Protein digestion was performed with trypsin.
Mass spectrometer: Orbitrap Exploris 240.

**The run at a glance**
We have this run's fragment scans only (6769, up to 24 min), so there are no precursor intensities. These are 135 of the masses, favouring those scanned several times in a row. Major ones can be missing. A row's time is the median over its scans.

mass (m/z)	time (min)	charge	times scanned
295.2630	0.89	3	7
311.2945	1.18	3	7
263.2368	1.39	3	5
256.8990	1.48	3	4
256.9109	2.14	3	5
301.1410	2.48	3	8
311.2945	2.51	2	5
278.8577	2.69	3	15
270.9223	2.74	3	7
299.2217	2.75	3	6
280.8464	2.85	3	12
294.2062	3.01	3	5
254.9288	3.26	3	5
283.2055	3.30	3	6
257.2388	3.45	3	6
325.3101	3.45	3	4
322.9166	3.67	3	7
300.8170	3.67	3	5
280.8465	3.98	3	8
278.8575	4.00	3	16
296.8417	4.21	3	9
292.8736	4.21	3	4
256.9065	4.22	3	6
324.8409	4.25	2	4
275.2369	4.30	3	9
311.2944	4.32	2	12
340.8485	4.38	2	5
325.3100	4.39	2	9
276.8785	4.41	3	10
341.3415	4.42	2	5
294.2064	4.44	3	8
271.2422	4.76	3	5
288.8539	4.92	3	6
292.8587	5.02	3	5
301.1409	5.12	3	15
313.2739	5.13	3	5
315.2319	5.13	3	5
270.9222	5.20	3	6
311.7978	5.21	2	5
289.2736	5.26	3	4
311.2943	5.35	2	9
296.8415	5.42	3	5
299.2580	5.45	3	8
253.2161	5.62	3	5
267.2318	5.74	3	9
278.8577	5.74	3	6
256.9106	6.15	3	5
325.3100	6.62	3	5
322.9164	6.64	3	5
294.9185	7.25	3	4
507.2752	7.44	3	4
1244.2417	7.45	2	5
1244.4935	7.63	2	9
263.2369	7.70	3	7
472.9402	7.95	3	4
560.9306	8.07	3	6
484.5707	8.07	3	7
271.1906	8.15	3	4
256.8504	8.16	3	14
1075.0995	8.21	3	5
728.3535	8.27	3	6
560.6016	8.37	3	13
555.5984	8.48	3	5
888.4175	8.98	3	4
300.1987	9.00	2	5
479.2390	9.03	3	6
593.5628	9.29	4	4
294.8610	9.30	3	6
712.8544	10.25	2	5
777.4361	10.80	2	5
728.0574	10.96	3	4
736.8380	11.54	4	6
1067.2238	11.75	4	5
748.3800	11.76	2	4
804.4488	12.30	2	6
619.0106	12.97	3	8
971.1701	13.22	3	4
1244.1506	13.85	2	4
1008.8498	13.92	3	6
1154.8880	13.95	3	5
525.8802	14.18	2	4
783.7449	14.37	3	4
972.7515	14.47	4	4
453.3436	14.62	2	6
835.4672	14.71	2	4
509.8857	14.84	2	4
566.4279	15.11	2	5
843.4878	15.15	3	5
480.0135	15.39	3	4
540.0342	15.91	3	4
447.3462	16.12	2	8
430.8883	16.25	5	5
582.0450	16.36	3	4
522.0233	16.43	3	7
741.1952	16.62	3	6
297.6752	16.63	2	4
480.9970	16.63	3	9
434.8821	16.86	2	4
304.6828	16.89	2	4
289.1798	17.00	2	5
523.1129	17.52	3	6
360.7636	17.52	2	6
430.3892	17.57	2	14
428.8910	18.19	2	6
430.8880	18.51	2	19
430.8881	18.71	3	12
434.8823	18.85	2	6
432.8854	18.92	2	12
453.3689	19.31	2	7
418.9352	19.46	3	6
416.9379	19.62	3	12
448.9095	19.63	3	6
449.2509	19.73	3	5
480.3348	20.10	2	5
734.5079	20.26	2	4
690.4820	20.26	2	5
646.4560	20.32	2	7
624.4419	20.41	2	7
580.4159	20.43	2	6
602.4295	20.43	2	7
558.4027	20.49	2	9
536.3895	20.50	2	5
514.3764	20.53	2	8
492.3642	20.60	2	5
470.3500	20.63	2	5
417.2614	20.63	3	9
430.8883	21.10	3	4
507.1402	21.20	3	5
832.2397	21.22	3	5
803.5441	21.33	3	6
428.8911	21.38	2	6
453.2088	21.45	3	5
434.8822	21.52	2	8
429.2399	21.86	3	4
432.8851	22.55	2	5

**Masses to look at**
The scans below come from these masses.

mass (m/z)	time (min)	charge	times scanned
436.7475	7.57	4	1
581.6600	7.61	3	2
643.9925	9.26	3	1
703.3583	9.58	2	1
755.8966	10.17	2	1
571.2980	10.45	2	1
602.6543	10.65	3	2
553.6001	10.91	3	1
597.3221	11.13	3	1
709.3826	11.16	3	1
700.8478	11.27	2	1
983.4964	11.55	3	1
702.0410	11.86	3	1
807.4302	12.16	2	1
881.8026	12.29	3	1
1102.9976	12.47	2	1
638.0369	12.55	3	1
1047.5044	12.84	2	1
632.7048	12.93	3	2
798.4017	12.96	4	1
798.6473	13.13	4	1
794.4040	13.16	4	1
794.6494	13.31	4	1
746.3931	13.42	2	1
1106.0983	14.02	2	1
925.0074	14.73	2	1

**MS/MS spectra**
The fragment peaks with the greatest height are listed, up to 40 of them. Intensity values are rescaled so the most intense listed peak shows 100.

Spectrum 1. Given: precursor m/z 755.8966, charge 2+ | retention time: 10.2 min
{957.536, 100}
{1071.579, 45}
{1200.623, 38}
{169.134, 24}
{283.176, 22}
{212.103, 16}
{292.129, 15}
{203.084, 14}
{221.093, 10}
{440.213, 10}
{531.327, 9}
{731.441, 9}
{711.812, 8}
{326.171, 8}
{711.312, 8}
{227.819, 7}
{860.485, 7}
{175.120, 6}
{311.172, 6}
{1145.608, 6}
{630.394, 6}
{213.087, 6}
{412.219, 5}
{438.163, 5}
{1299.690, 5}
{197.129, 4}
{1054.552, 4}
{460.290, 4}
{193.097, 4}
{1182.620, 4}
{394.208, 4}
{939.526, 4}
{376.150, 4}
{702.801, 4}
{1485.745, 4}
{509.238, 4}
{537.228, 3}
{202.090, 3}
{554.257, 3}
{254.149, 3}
Identified fragments:
957.536: y9+
1071.579: y10+
1200.623: y11+
169.134: internal PV-CO
283.176: a4+
212.103: b3+
440.213: b5+
531.327: y5+
731.441: y7+
326.171: internal PVE
860.485: y8+
175.120: y1+
311.172: b4+
630.394: y6+
412.219: a5+
1299.690: y12+
197.129: internal PV
1054.552: y10-NH3+
460.290: y4+
1182.620: y11-H2O+
939.526: y9-H2O+
537.228: b6-NH3+
554.257: b6+
254.149: internal GPV
Putative peptide: GGPVENPETVATAIR
Certainty: firm, 99%

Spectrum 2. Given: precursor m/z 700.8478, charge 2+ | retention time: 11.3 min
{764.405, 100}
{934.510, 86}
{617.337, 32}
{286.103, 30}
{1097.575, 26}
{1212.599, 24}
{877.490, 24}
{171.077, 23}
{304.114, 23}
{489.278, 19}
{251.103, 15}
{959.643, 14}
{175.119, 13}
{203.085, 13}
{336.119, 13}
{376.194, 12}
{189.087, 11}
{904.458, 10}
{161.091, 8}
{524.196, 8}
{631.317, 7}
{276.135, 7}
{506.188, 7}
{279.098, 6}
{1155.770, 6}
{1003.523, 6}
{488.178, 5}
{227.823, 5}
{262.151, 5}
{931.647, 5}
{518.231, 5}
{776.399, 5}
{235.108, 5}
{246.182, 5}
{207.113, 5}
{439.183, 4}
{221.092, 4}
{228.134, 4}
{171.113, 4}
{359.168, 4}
Identified fragments:
175.119: y1+
904.458: y7+
1003.523: y8+
776.399: y6+
235.108: b2+
207.113: a2+
Putative peptide: YAYVQDMIIER
Certainty: good, 90%

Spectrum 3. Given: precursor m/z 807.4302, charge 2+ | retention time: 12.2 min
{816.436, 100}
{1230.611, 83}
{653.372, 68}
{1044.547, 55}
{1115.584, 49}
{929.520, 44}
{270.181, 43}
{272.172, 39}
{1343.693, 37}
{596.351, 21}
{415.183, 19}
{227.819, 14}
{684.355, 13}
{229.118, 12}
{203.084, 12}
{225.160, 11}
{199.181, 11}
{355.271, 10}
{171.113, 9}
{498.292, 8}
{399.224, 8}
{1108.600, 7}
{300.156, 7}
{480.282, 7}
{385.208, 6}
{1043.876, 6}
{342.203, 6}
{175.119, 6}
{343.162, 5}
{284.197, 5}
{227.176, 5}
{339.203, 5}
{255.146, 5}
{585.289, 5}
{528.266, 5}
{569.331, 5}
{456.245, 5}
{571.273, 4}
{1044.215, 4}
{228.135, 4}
Identified fragments:
1108.600: y11+
Putative peptide: TAYGINTGFGLLASTK
Certainty: tentative, 60%

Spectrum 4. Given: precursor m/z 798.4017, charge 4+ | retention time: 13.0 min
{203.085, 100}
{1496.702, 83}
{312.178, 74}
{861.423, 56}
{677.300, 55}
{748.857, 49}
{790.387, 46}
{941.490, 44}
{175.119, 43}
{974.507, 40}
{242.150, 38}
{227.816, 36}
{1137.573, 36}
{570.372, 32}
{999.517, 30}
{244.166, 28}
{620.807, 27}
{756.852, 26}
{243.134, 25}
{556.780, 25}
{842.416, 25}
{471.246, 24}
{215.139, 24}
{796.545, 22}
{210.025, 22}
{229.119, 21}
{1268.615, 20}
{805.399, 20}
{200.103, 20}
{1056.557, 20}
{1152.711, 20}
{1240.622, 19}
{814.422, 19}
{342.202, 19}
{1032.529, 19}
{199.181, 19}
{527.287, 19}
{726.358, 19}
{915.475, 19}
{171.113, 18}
Identified fragments:
1496.702: y12+
312.178: y2+
861.423: y7+
677.300: y5+
748.857: y12++
790.387: y6+
941.490: b8+
175.119: y1+
974.507: y8+
242.150: b2+
1137.573: y9+
620.807: b11++
243.134: internal EI
556.780: b10++
842.416: b7+
471.246: b8++
215.139: internal EI-CO
229.119: internal VE
1268.615: y10+
805.399: y13++
1240.622: b11+
814.422: a7+
342.202: internal VEI
527.287: b4+
726.358: b13-NH3++
171.113: internal AV
Putative peptide: IQERPM[Oxidation]AVNGQVEILPMMYLALSYDHR
Certainty: firm, 99%

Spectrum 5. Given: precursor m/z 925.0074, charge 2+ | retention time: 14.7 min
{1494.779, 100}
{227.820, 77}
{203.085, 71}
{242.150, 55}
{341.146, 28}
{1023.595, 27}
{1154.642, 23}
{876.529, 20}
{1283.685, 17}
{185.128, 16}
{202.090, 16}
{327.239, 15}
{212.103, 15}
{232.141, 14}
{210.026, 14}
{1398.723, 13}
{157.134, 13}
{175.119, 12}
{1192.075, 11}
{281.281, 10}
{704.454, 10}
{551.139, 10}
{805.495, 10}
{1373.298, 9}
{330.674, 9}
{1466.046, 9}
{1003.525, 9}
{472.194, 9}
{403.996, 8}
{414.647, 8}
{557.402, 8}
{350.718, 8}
Identified fragments:
1494.779: y13+
242.150: b3+
341.146: internal PNE
1023.595: y9+
1154.642: y10+
876.529: y8+
1283.685: y11+
185.128: b2+
212.103: internal PN
232.141: y2+
157.134: a2+
175.119: y1+
805.495: y7+
Putative peptide: ALGIPNEMFATLFVIGR
Certainty: firm, 99%

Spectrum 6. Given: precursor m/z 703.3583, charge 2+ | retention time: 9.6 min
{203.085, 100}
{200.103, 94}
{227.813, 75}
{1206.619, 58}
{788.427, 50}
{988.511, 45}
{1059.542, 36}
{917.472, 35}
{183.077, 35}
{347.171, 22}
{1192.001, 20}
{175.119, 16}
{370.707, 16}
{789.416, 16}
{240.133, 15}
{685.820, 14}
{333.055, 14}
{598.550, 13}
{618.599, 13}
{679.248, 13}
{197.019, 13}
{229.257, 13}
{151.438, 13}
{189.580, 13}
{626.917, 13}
Identified fragments:
200.103: b2+
1206.619: y11+
788.427: y7+
988.511: y9+
1059.542: y10+
917.472: y8+
183.077: b2-NH3+
347.171: b3+
175.119: y1+
Putative peptide: AQFAAEGVQVETR
Certainty: firm, 99%

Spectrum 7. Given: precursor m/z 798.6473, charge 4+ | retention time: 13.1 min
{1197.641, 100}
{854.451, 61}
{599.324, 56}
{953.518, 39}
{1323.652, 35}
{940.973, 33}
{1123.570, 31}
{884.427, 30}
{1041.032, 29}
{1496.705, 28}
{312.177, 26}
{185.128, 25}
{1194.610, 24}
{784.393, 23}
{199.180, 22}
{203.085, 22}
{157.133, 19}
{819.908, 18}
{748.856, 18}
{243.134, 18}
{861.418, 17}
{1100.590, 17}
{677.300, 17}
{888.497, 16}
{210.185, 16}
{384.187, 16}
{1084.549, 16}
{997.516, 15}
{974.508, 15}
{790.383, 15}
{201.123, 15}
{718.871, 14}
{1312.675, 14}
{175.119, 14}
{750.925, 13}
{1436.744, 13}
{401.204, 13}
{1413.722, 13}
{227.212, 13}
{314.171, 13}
Identified fragments:
1496.705: y12+
312.177: y2+
748.856: y12++
861.418: y7+
677.300: y5+
974.508: y8+
790.383: y6+
175.119: y1+
Putative peptide: IQERPM[Oxidation]AVN[Deamidated]GQVEILPMMYLALSYDHR
Certainty: tentative, 50%
Close rivals: IQ[Deamidated]ERPM[Oxidation]AVNGQVEILPMMYLALSYDHR, speculative, 15%
The fragments leave the site open.

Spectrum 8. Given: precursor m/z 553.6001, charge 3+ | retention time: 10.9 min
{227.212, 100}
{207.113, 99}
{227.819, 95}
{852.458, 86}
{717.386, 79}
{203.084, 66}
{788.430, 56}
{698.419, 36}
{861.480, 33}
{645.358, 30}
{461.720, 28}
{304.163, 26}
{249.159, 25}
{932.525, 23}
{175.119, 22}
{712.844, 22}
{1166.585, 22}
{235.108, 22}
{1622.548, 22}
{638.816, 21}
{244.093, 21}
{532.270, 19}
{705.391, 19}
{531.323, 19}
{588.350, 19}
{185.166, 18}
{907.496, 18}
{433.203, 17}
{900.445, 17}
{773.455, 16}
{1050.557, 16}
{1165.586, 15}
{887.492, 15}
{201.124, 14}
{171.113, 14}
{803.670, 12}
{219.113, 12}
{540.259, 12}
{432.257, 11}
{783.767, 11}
Identified fragments:
207.113: a2+
645.358: y5+
304.163: y2+
175.119: y1+
712.844: y11++
1166.585: y9+ isotope
235.108: b2+
638.816: y10-NH3++
532.270: y4+
433.203: y3+
773.455: y6+
1050.557: y8+
1165.586: y9+
887.492: y7+
Putative peptide: SFMQDYNKLVEER
Certainty: firm, 99%

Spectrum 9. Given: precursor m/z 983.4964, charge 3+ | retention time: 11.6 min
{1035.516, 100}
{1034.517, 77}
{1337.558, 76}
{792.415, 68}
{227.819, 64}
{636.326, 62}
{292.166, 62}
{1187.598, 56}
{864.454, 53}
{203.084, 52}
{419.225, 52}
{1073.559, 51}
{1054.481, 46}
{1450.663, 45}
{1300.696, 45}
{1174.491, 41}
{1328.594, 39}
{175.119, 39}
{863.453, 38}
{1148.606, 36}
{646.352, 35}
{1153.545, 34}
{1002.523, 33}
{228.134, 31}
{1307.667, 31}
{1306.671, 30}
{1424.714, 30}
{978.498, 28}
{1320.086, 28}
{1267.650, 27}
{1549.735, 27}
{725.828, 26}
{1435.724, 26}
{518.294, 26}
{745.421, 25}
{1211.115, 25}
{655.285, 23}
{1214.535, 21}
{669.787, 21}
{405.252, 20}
Identified fragments:
1337.558: b12+
1187.598: y11+
419.225: y4+
1073.559: y10+
1300.696: y12+
1174.491: b11+
646.352: y6+
1002.523: y9+
725.828: b13++
518.294: y5+
745.421: y7+
Putative peptide: TSYTPHVDTGDYIVVINAEQVQVTGNK
Certainty: good, 90%
Apparently also in the isolation window: YKLDDMSYHNNEEGTLGNAGVGAFWR (3+, m/z 982.11): y1+ 175.119, b2+ 292.166, b3+ 405.252, y5+ 636.326, y7+ 792.415, y8+ 863.453, y10+ 1034.517

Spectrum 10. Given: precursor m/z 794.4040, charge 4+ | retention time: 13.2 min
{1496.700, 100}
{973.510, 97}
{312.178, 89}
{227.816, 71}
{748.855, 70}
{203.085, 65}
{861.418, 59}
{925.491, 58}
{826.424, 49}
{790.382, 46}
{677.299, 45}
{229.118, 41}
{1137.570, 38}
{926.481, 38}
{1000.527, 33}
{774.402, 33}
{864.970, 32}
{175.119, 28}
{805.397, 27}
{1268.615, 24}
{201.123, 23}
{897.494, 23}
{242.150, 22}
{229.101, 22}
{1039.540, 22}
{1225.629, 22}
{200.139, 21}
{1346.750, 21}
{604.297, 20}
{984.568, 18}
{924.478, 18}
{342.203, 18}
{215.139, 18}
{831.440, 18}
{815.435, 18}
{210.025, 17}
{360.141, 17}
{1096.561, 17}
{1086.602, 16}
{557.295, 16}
Relative to scan 4, this peptide measures about 15.99 Da lighter. Shared peaks include that scan's y5+, y6+, y7+, y9+, y10+, y12+, y12++ and y13++. Shifted by that mass: that scan's b7+ to 826.424, b8+ to 925.491.
Identified fragments:
1496.700: y12+
312.178: y2+
748.855: y12++
203.085: internal MA
861.418: y7+
925.491: b8+
826.424: b7+
790.382: y6+
677.299: y5+
229.118: internal VE
1137.570: y9+
774.402: b14-H2O++
175.119: y1+
805.397: y13++
1268.615: y10+
201.123: internal LS
897.494: a8+
242.150: b2+
229.101: internal PM
1039.540: b9+
604.297: b11-NH3++
342.203: internal VEI
831.440: b15-NH3++
360.141: internal PMM
1096.561: b10+
Putative peptide: IQERPMAVNGQVEILPMMYLALSYDHR
Certainty: firm, 99%

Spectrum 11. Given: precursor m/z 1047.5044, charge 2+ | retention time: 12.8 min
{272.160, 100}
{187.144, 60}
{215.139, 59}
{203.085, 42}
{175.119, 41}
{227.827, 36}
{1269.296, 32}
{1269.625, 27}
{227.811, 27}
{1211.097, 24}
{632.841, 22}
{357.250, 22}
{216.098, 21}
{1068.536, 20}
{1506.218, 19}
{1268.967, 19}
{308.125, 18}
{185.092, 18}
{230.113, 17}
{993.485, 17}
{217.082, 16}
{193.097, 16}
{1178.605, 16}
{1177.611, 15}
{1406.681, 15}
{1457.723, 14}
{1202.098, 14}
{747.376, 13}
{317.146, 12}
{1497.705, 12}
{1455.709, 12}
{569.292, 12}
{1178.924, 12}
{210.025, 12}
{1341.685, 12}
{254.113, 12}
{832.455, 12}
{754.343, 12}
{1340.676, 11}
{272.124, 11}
Identified fragments:
203.085: b2-H2O+
216.098: y2-H2O+
308.125: b3+
993.485: y9+
217.082: y2-NH3+
193.097: a2+
1178.605: y11+ isotope
1177.611: y11+
1457.723: b13+
317.146: y3-H2O+
1455.709: y13+
1341.685: y12+ isotope
754.343: b7+
1340.676: y12+
Putative peptide: GYSFALDYAIDKIQSSTQS
Certainty: good, 90%

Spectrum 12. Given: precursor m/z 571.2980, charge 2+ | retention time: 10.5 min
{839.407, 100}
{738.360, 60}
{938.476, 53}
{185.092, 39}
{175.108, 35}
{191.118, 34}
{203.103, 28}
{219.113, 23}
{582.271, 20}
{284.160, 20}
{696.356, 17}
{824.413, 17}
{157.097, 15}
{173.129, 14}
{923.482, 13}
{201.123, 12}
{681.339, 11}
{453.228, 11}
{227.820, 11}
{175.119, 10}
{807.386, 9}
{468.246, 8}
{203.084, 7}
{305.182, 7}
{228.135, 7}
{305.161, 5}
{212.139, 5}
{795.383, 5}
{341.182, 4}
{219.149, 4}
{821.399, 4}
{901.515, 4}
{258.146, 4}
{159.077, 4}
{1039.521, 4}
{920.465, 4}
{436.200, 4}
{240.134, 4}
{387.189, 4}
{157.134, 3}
Identified fragments:
191.118: a2+
219.113: b2+
696.356: y6+
824.413: y7+
923.482: y8+
201.123: y2-NH3+
807.386: y7-NH3+
468.246: y4+
305.182: y3+
Putative peptide: AFVQLDYSAK
Certainty: firm, 99%

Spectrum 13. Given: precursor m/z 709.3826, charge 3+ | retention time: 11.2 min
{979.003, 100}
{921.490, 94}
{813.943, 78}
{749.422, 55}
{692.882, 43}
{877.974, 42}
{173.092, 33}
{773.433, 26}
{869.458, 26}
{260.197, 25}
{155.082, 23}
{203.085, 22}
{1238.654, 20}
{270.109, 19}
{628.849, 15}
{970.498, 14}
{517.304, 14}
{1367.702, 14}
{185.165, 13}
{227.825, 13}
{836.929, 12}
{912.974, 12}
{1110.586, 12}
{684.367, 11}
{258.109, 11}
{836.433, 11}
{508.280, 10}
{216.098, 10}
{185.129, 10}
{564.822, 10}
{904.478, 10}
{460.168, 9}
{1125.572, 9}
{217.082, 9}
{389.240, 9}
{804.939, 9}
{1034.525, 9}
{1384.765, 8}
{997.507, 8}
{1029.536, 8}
Identified fragments:
869.458: b17++
260.197: y2+
1238.654: y12+
628.849: b12++
389.240: y3+
Putative peptide: [Gln->pyro-Glu]-QLTLVRHGEAAPPVNGNEIK
Certainty: tentative, 60%

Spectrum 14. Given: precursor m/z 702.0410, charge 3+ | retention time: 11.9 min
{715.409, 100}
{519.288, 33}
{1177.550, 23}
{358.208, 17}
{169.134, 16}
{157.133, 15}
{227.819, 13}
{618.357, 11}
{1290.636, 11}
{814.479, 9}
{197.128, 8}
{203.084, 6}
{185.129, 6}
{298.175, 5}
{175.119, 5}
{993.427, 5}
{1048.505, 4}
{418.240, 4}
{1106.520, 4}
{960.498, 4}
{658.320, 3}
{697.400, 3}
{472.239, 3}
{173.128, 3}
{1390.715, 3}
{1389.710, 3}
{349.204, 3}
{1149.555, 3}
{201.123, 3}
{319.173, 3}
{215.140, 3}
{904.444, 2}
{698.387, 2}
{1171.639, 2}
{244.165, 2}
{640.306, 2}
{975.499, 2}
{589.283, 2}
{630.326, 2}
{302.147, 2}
Identified fragments:
715.409: y7+
519.288: y5+
1177.550: b10+
358.208: y7++
169.134: internal VP-CO
157.133: a2+
618.357: y6+
1290.636: b11+
814.479: y8+
197.128: internal VP
185.129: b2+
298.175: internal PVT
175.119: y1+
1048.505: b9+
418.240: y4+
960.498: y17++
658.320: b6+
697.400: y7-H2O+
472.239: b5+
173.128: internal VT-CO
1390.715: b12+ isotope
1389.710: b12+
349.204: y7-H2O++
1149.555: a10+
201.123: internal VT
319.173: y3+
215.140: internal IT
698.387: y7-NH3+
1171.639: y11+
640.306: b6-H2O+
589.283: b10++
630.326: a6+
302.147: y3-NH3+
Putative peptide: AITEGWFKDEIVPVTVSGR
Certainty: firm, 99%

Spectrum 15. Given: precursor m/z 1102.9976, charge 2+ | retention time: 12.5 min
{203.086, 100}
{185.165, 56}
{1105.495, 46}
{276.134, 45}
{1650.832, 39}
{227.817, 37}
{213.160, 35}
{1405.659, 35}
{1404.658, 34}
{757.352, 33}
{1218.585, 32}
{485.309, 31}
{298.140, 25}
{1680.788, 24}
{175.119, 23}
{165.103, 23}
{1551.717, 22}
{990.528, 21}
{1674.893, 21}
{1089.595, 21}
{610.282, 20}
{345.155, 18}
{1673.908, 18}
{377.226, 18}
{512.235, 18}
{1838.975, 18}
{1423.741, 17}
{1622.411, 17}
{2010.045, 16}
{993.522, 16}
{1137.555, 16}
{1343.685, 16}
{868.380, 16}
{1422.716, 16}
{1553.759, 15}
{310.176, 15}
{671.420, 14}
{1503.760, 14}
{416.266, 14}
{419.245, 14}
Identified fragments:
1105.495: y9+
276.134: b2+
1405.659: y12+ isotope
1404.658: y12+
757.352: y6+
1218.585: y10+
1551.717: y13+
610.282: y5+
345.155: b3-H2O+
868.380: y7-NH3+
310.176: y2+
Putative peptide: FQSYGAFGELGYQFNDAYK
Certainty: good, 90%

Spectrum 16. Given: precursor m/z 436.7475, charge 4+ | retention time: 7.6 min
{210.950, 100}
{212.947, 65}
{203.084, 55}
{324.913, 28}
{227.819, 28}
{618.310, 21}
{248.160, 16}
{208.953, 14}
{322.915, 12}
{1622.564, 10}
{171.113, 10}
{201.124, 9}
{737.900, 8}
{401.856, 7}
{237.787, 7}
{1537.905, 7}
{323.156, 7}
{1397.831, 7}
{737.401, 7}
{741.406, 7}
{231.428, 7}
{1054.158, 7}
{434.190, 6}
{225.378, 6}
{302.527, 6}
Identified fragments:
618.310: y6+
248.160: y2+
171.113: b2+
737.900: y14++ isotope
737.401: y14++
Putative peptide: AVVENIKATAKPASDTK via the M+1 peak
Certainty: good, 90%

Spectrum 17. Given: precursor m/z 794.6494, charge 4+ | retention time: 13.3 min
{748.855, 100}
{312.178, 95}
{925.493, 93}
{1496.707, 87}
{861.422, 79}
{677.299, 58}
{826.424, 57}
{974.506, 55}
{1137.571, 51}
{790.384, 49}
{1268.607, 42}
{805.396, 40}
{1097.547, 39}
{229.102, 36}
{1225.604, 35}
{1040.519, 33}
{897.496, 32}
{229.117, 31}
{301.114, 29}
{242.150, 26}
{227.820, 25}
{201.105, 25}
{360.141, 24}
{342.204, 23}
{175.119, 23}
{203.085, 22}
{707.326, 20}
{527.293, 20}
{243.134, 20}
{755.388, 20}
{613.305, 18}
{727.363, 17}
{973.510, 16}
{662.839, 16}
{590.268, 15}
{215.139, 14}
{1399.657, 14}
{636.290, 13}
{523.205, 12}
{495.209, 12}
Compared with scan 10, the neutral mass is about 0.98 Da heavier. Recurring here: scan 10's y5+, y6+, y7+, y9+, y10+, y12+, y12++ and y13++. Moved by the same mass: that scan's b9+ to 1040.519, b10+ to 1097.547.
Identified fragments:
748.855: y12++
312.178: y2+
925.493: b8+
1496.707: y12+
861.422: y7+
677.299: y5+
826.424: b7+
974.506: y8+
1137.571: y9+
790.384: y6+
1268.607: y10+
805.396: y13++
1097.547: b10+
229.102: internal PM
1225.604: b11+
1040.519: b9+
897.496: a8+
229.117: internal VE
301.114: internal N[Deamidated]GQ
242.150: b2+
201.105: internal PM-CO
360.141: internal PMM
342.204: internal VEI
175.119: y1+
203.085: internal MA
707.326: internal PMMYLA
527.293: b4+
243.134: internal EI
755.388: b6+
613.305: b11++
727.363: b13++
662.839: b12++
590.268: y4+
215.139: internal EI-CO
1399.657: y11+
636.290: internal PMMYL
523.205: internal PMMY
Putative peptide: IQERPMAVN[Deamidated]GQVEILPMMYLALSYDHR
Certainty: firm, 99%

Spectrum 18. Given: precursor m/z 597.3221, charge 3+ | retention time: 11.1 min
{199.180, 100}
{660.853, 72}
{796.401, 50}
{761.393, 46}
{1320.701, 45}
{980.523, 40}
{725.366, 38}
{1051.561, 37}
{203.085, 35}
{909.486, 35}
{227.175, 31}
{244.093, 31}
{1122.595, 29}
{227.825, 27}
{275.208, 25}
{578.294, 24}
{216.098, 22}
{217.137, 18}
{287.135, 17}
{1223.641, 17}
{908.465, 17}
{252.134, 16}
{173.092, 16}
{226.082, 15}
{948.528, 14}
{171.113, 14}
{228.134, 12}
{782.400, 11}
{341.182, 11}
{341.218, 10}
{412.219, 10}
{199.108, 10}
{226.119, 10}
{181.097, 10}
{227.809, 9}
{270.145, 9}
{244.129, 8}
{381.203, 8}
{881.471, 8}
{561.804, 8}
Identified fragments:
199.180: a2+
660.853: y13++
796.401: y7+
1320.701: y13+
980.523: y9+
725.366: y6+
1051.561: y10+
909.486: y8+
227.175: b2+
244.093: internal NE
1122.595: y11+
275.208: y2+
578.294: y5+
216.098: internal NE-CO
1223.641: y12+
252.134: y4-H2O++
173.092: internal TA
226.082: internal NE-H2O
171.113: internal PT-CO
228.134: internal IN
782.400: y15++
341.182: internal PTAA
341.218: b3+
412.219: internal PTAAA
199.108: internal PT
181.097: internal PT-H2O
270.145: internal PTA
244.129: internal DK
881.471: b9+
561.804: y11++
Putative peptide: IINEPTAAALAFGMDKK
Certainty: firm, 99%

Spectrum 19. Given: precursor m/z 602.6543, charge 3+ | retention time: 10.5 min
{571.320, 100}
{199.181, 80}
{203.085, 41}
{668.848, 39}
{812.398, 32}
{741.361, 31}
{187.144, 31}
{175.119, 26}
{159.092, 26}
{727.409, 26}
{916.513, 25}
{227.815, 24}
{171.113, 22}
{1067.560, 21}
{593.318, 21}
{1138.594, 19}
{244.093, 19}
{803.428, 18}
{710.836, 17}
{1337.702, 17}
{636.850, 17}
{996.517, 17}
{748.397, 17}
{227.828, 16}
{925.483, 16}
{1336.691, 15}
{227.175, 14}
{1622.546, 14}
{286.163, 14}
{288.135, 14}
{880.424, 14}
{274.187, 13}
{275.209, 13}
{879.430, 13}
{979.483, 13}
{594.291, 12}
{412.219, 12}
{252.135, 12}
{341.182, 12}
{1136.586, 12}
Compared with scan 18, this peptide measures about 16.00 Da heavier. Recurring here: that scan's b2+ and y2+. Shifted by that mass: that scan's y5+ to 594.291, y6+ to 741.361, y7+ to 812.398, y8+ to 925.483, y9+ to 996.517.
Identified fragments:
199.181: a2+
668.848: y13++
812.398: y7+
741.361: y6+
1067.560: y10+
1138.594: y11+
1337.702: y13+ isotope
636.850: y13-CH4SO++
996.517: y9+
748.397: y7-CH4SO+
925.483: y8+
1336.691: y13+
227.175: b2+
275.209: y2+
979.483: y9-NH3+
594.291: y5+
412.219: internal PTAAA
341.182: internal PTAA
Putative peptide: IINEPTAAALAFGM[Oxidation]DKK
Certainty: firm, 99%

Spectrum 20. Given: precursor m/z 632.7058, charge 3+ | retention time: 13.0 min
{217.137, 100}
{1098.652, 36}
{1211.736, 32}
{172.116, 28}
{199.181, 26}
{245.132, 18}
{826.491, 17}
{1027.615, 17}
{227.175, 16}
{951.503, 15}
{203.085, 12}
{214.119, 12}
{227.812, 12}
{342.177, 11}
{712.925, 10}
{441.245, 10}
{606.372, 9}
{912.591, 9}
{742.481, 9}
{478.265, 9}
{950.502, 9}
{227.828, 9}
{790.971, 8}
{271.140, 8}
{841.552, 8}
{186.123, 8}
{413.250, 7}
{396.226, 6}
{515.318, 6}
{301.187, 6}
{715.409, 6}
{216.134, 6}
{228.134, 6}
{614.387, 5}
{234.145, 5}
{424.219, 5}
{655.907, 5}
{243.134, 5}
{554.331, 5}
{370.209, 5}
Identified fragments:
217.137: a2+
1098.652: y11+
1211.736: y12+
245.132: b2+
826.491: y17++
1027.615: y10+
214.119: internal VN
342.177: internal AGVN
712.925: y14++
606.372: y12++
912.591: y9+
742.481: y7+
790.971: y16++
271.140: internal GVN
841.552: y8+
186.123: internal VN-CO
515.318: y5+
301.187: y3+
228.134: internal AGV
614.387: y6+
655.907: y13++
370.209: internal GVNV
Putative peptide: MIAGVNVLADAVKVTLGPK
Certainty: firm, 99%

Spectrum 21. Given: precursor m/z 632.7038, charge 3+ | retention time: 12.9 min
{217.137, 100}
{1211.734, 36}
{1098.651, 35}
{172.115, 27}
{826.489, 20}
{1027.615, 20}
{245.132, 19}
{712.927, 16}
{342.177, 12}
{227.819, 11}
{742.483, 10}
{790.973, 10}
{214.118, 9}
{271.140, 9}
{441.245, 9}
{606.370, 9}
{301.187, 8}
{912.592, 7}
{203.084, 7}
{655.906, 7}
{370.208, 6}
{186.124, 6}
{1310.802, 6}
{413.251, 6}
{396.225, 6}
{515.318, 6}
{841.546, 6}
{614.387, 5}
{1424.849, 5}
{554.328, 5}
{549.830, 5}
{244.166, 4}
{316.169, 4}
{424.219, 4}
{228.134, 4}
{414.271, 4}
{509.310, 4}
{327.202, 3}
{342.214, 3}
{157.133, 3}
Same precursor as scan 20 and at about the same time. Shared peaks include that scan's y10+, y11+, y12+, y12++, y13++, y14++, y16++ and y17++.
Identified fragments:
217.137: a2+
1211.734: y12+
1098.651: y11+
826.489: y17++
1027.615: y10+
245.132: b2+
712.927: y14++
342.177: internal AGVN
742.483: y7+
790.973: y16++
214.118: internal VN
271.140: internal GVN
606.370: y12++
301.187: y3+
912.592: y9+
655.906: y13++
370.208: internal GVNV
186.124: internal VN-CO
1310.802: y13+
515.318: y5+
841.546: y8+
614.387: y6+
1424.849: y14+
549.830: y11++
244.166: y2+
316.169: b3+
228.134: internal AGV
414.271: y4+
327.202: internal NVL
Putative peptide: MIAGVNVLADAVKVTLGPK
Certainty: firm, 99%

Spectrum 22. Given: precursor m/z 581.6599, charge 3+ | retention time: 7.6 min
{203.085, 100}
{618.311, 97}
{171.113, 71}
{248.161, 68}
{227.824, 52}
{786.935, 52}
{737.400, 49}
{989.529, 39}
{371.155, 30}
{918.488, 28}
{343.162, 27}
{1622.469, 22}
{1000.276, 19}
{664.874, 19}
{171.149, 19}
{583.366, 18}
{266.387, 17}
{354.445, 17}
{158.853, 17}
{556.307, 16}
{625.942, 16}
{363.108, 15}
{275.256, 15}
Identified fragments:
618.311: y6+
171.113: b2+
248.161: y2+
786.935: y15++
737.400: y14++
989.529: y10+
371.155: internal PASD
918.488: y9+
343.162: internal VEN
Putative peptide: AVVENIKATAKPASDTK
Certainty: good, 90%

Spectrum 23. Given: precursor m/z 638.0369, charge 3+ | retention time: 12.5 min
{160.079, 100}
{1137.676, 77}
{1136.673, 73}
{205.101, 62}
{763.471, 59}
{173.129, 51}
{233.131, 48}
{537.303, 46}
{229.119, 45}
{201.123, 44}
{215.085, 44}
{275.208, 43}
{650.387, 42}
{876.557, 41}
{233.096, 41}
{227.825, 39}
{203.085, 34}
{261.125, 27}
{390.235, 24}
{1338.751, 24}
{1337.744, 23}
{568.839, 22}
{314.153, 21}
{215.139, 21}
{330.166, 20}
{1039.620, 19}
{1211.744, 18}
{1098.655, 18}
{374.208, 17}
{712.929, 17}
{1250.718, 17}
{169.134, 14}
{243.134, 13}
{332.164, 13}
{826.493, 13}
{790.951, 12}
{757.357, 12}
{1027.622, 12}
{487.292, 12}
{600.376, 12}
Against scan 20, this peptide measures about 15.99 Da heavier. Recurring here: that scan's y10+, y11+, y12+, y14++ and y17++. Moved by the same mass: that scan's b2+ to 261.125.
Identified fragments:
233.131: a2+
261.125: b2+
314.153: b3-H2O+
1211.744: y12+
1098.655: y11+
712.929: y14++
332.164: b3+
826.493: y17++
1027.622: y10+
Putative peptide: M[Oxidation]IAGVNVLADAVKVTLGPK
Certainty: good, 90%
Apparently also in the isolation window: MTVELSNPYILLFDKK (3+, m/z 637.68): b2+ 233.096, y2+ 275.208, y3+ 390.235, y4+ 537.303, y5+ 650.387, y6+ 763.471, y7+ 876.557, y8+ 1039.620, y9+ 1136.673, y10+ 1250.718, y11+ 1337.744

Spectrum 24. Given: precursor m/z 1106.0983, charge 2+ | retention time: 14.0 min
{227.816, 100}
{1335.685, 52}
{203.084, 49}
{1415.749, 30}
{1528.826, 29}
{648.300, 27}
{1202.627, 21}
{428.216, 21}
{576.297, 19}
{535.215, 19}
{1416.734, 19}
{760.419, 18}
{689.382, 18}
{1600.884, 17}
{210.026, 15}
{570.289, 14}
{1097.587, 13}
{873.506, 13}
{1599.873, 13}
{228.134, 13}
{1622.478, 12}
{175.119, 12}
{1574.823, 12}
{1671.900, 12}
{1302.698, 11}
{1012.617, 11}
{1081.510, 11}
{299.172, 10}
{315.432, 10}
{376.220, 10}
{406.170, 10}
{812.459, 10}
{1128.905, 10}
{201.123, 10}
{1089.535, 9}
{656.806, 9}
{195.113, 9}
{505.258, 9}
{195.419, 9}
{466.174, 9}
Identified fragments:
1415.749: y14+
1528.826: y15+
1202.627: y12+
428.216: b4+
576.297: y6+
760.419: y8+
689.382: y7+
1600.884: y16+ isotope
1097.587: precursor-NH3++
873.506: y9+
1599.873: y16+
228.134: b2+
299.172: b3+
376.220: y4+
201.123: y2-NH3+
505.258: y5+
Putative peptide: INAELAALNVDDVIALAETGAK
Certainty: firm, 99%

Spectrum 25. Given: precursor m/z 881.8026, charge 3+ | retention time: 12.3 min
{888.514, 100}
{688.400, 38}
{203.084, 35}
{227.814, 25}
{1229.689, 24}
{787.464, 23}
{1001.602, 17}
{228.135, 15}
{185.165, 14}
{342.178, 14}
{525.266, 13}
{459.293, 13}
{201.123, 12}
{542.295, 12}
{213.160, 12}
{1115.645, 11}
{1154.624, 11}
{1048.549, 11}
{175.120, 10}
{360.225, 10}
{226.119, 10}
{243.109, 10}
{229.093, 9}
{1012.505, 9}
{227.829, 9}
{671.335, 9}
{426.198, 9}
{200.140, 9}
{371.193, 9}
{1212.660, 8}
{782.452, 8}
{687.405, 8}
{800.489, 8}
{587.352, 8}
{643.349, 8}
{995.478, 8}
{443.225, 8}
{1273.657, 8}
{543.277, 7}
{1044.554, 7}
Identified fragments:
888.514: y8+
688.400: y6+
1229.689: y11+
787.464: y7+
1001.602: y9+
228.135: internal VQ
342.178: internal VQN
525.266: b6-H2O+
459.293: y4+
201.123: internal VT
1115.645: y10+
360.225: y3+
243.109: internal QN
229.093: internal NN
1012.505: b10+
671.335: b7+
426.198: b5-H2O+
200.140: internal VQ-CO
1212.660: y11-NH3+
587.352: y5+
995.478: b10-NH3+
443.225: internal NQVT
543.277: b6+
Putative peptide: ADIGSVQNQVTSTINNITVTQVNVK
Certainty: firm, 99%

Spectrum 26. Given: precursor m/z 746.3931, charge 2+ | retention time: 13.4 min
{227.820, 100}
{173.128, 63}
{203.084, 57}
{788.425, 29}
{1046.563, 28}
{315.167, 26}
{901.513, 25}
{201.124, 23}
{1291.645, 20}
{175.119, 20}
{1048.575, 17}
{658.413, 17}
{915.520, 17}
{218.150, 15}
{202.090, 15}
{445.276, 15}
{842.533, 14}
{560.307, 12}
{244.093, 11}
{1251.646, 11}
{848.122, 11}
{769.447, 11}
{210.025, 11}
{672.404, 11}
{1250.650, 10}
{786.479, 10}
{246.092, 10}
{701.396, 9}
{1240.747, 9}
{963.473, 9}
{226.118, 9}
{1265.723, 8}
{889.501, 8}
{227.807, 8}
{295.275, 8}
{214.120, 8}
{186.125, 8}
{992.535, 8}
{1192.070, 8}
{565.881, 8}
Identified fragments:
788.425: y7+
901.513: y8+
175.119: y1+
1048.575: y9+
1251.646: y11+ isotope
1250.650: y11+
701.396: y6+
Putative peptide: AGIDSFLSVLDAQR
Certainty: good, 90%

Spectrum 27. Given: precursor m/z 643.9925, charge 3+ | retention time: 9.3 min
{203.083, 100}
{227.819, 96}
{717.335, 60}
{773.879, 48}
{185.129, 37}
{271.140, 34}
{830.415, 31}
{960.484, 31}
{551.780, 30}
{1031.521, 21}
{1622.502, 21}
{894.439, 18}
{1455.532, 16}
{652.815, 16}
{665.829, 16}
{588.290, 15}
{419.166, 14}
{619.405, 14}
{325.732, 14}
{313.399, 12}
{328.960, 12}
Identified fragments:
717.335: y13++
773.879: y14++
271.140: b3+
830.415: y15++
894.439: y16++
652.815: y12++
588.290: y11++
Putative peptide: AAQLIEEARTQASAEGER
Certainty: good, 90%

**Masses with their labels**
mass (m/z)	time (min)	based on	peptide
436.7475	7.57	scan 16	AVVENIKATAKPASDTK via the M+1 peak
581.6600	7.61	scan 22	AVVENIKATAKPASDTK
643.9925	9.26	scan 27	AAQLIEEARTQASAEGER
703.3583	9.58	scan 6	AQFAAEGVQVETR
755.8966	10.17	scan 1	GGPVENPETVATAIR
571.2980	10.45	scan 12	AFVQLDYSAK
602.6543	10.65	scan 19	IINEPTAAALAFGM[Oxidation]DKK
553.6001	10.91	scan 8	SFMQDYNKLVEER
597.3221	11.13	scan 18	IINEPTAAALAFGMDKK
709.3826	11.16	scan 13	[Gln->pyro-Glu]-QLTLVRHGEAAPPVNGNEIK (uncertain)
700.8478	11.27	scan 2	YAYVQDMIIER
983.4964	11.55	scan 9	TSYTPHVDTGDYIVVINAEQVQVTGNK
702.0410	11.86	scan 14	AITEGWFKDEIVPVTVSGR
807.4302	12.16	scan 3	TAYGINTGFGLLASTK (uncertain)
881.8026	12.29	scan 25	ADIGSVQNQVTSTINNITVTQVNVK
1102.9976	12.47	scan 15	FQSYGAFGELGYQFNDAYK
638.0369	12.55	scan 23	M[Oxidation]IAGVNVLADAVKVTLGPK
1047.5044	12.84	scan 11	GYSFALDYAIDKIQSSTQS
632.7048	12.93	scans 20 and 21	MIAGVNVLADAVKVTLGPK
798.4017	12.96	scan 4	IQERPM[Oxidation]AVNGQVEILPMMYLALSYDHR
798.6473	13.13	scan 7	IQERPM[Oxidation]AVN[Deamidated]GQVEILPMMYLALSYDHR (only a guess)
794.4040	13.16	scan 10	IQERPMAVNGQVEILPMMYLALSYDHR
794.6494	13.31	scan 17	IQERPMAVN[Deamidated]GQVEILPMMYLALSYDHR
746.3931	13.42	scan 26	AGIDSFLSVLDAQR
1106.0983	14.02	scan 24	INAELAALNVDDVIALAETGAK
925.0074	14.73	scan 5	ALGIPNEMFATLFVIGR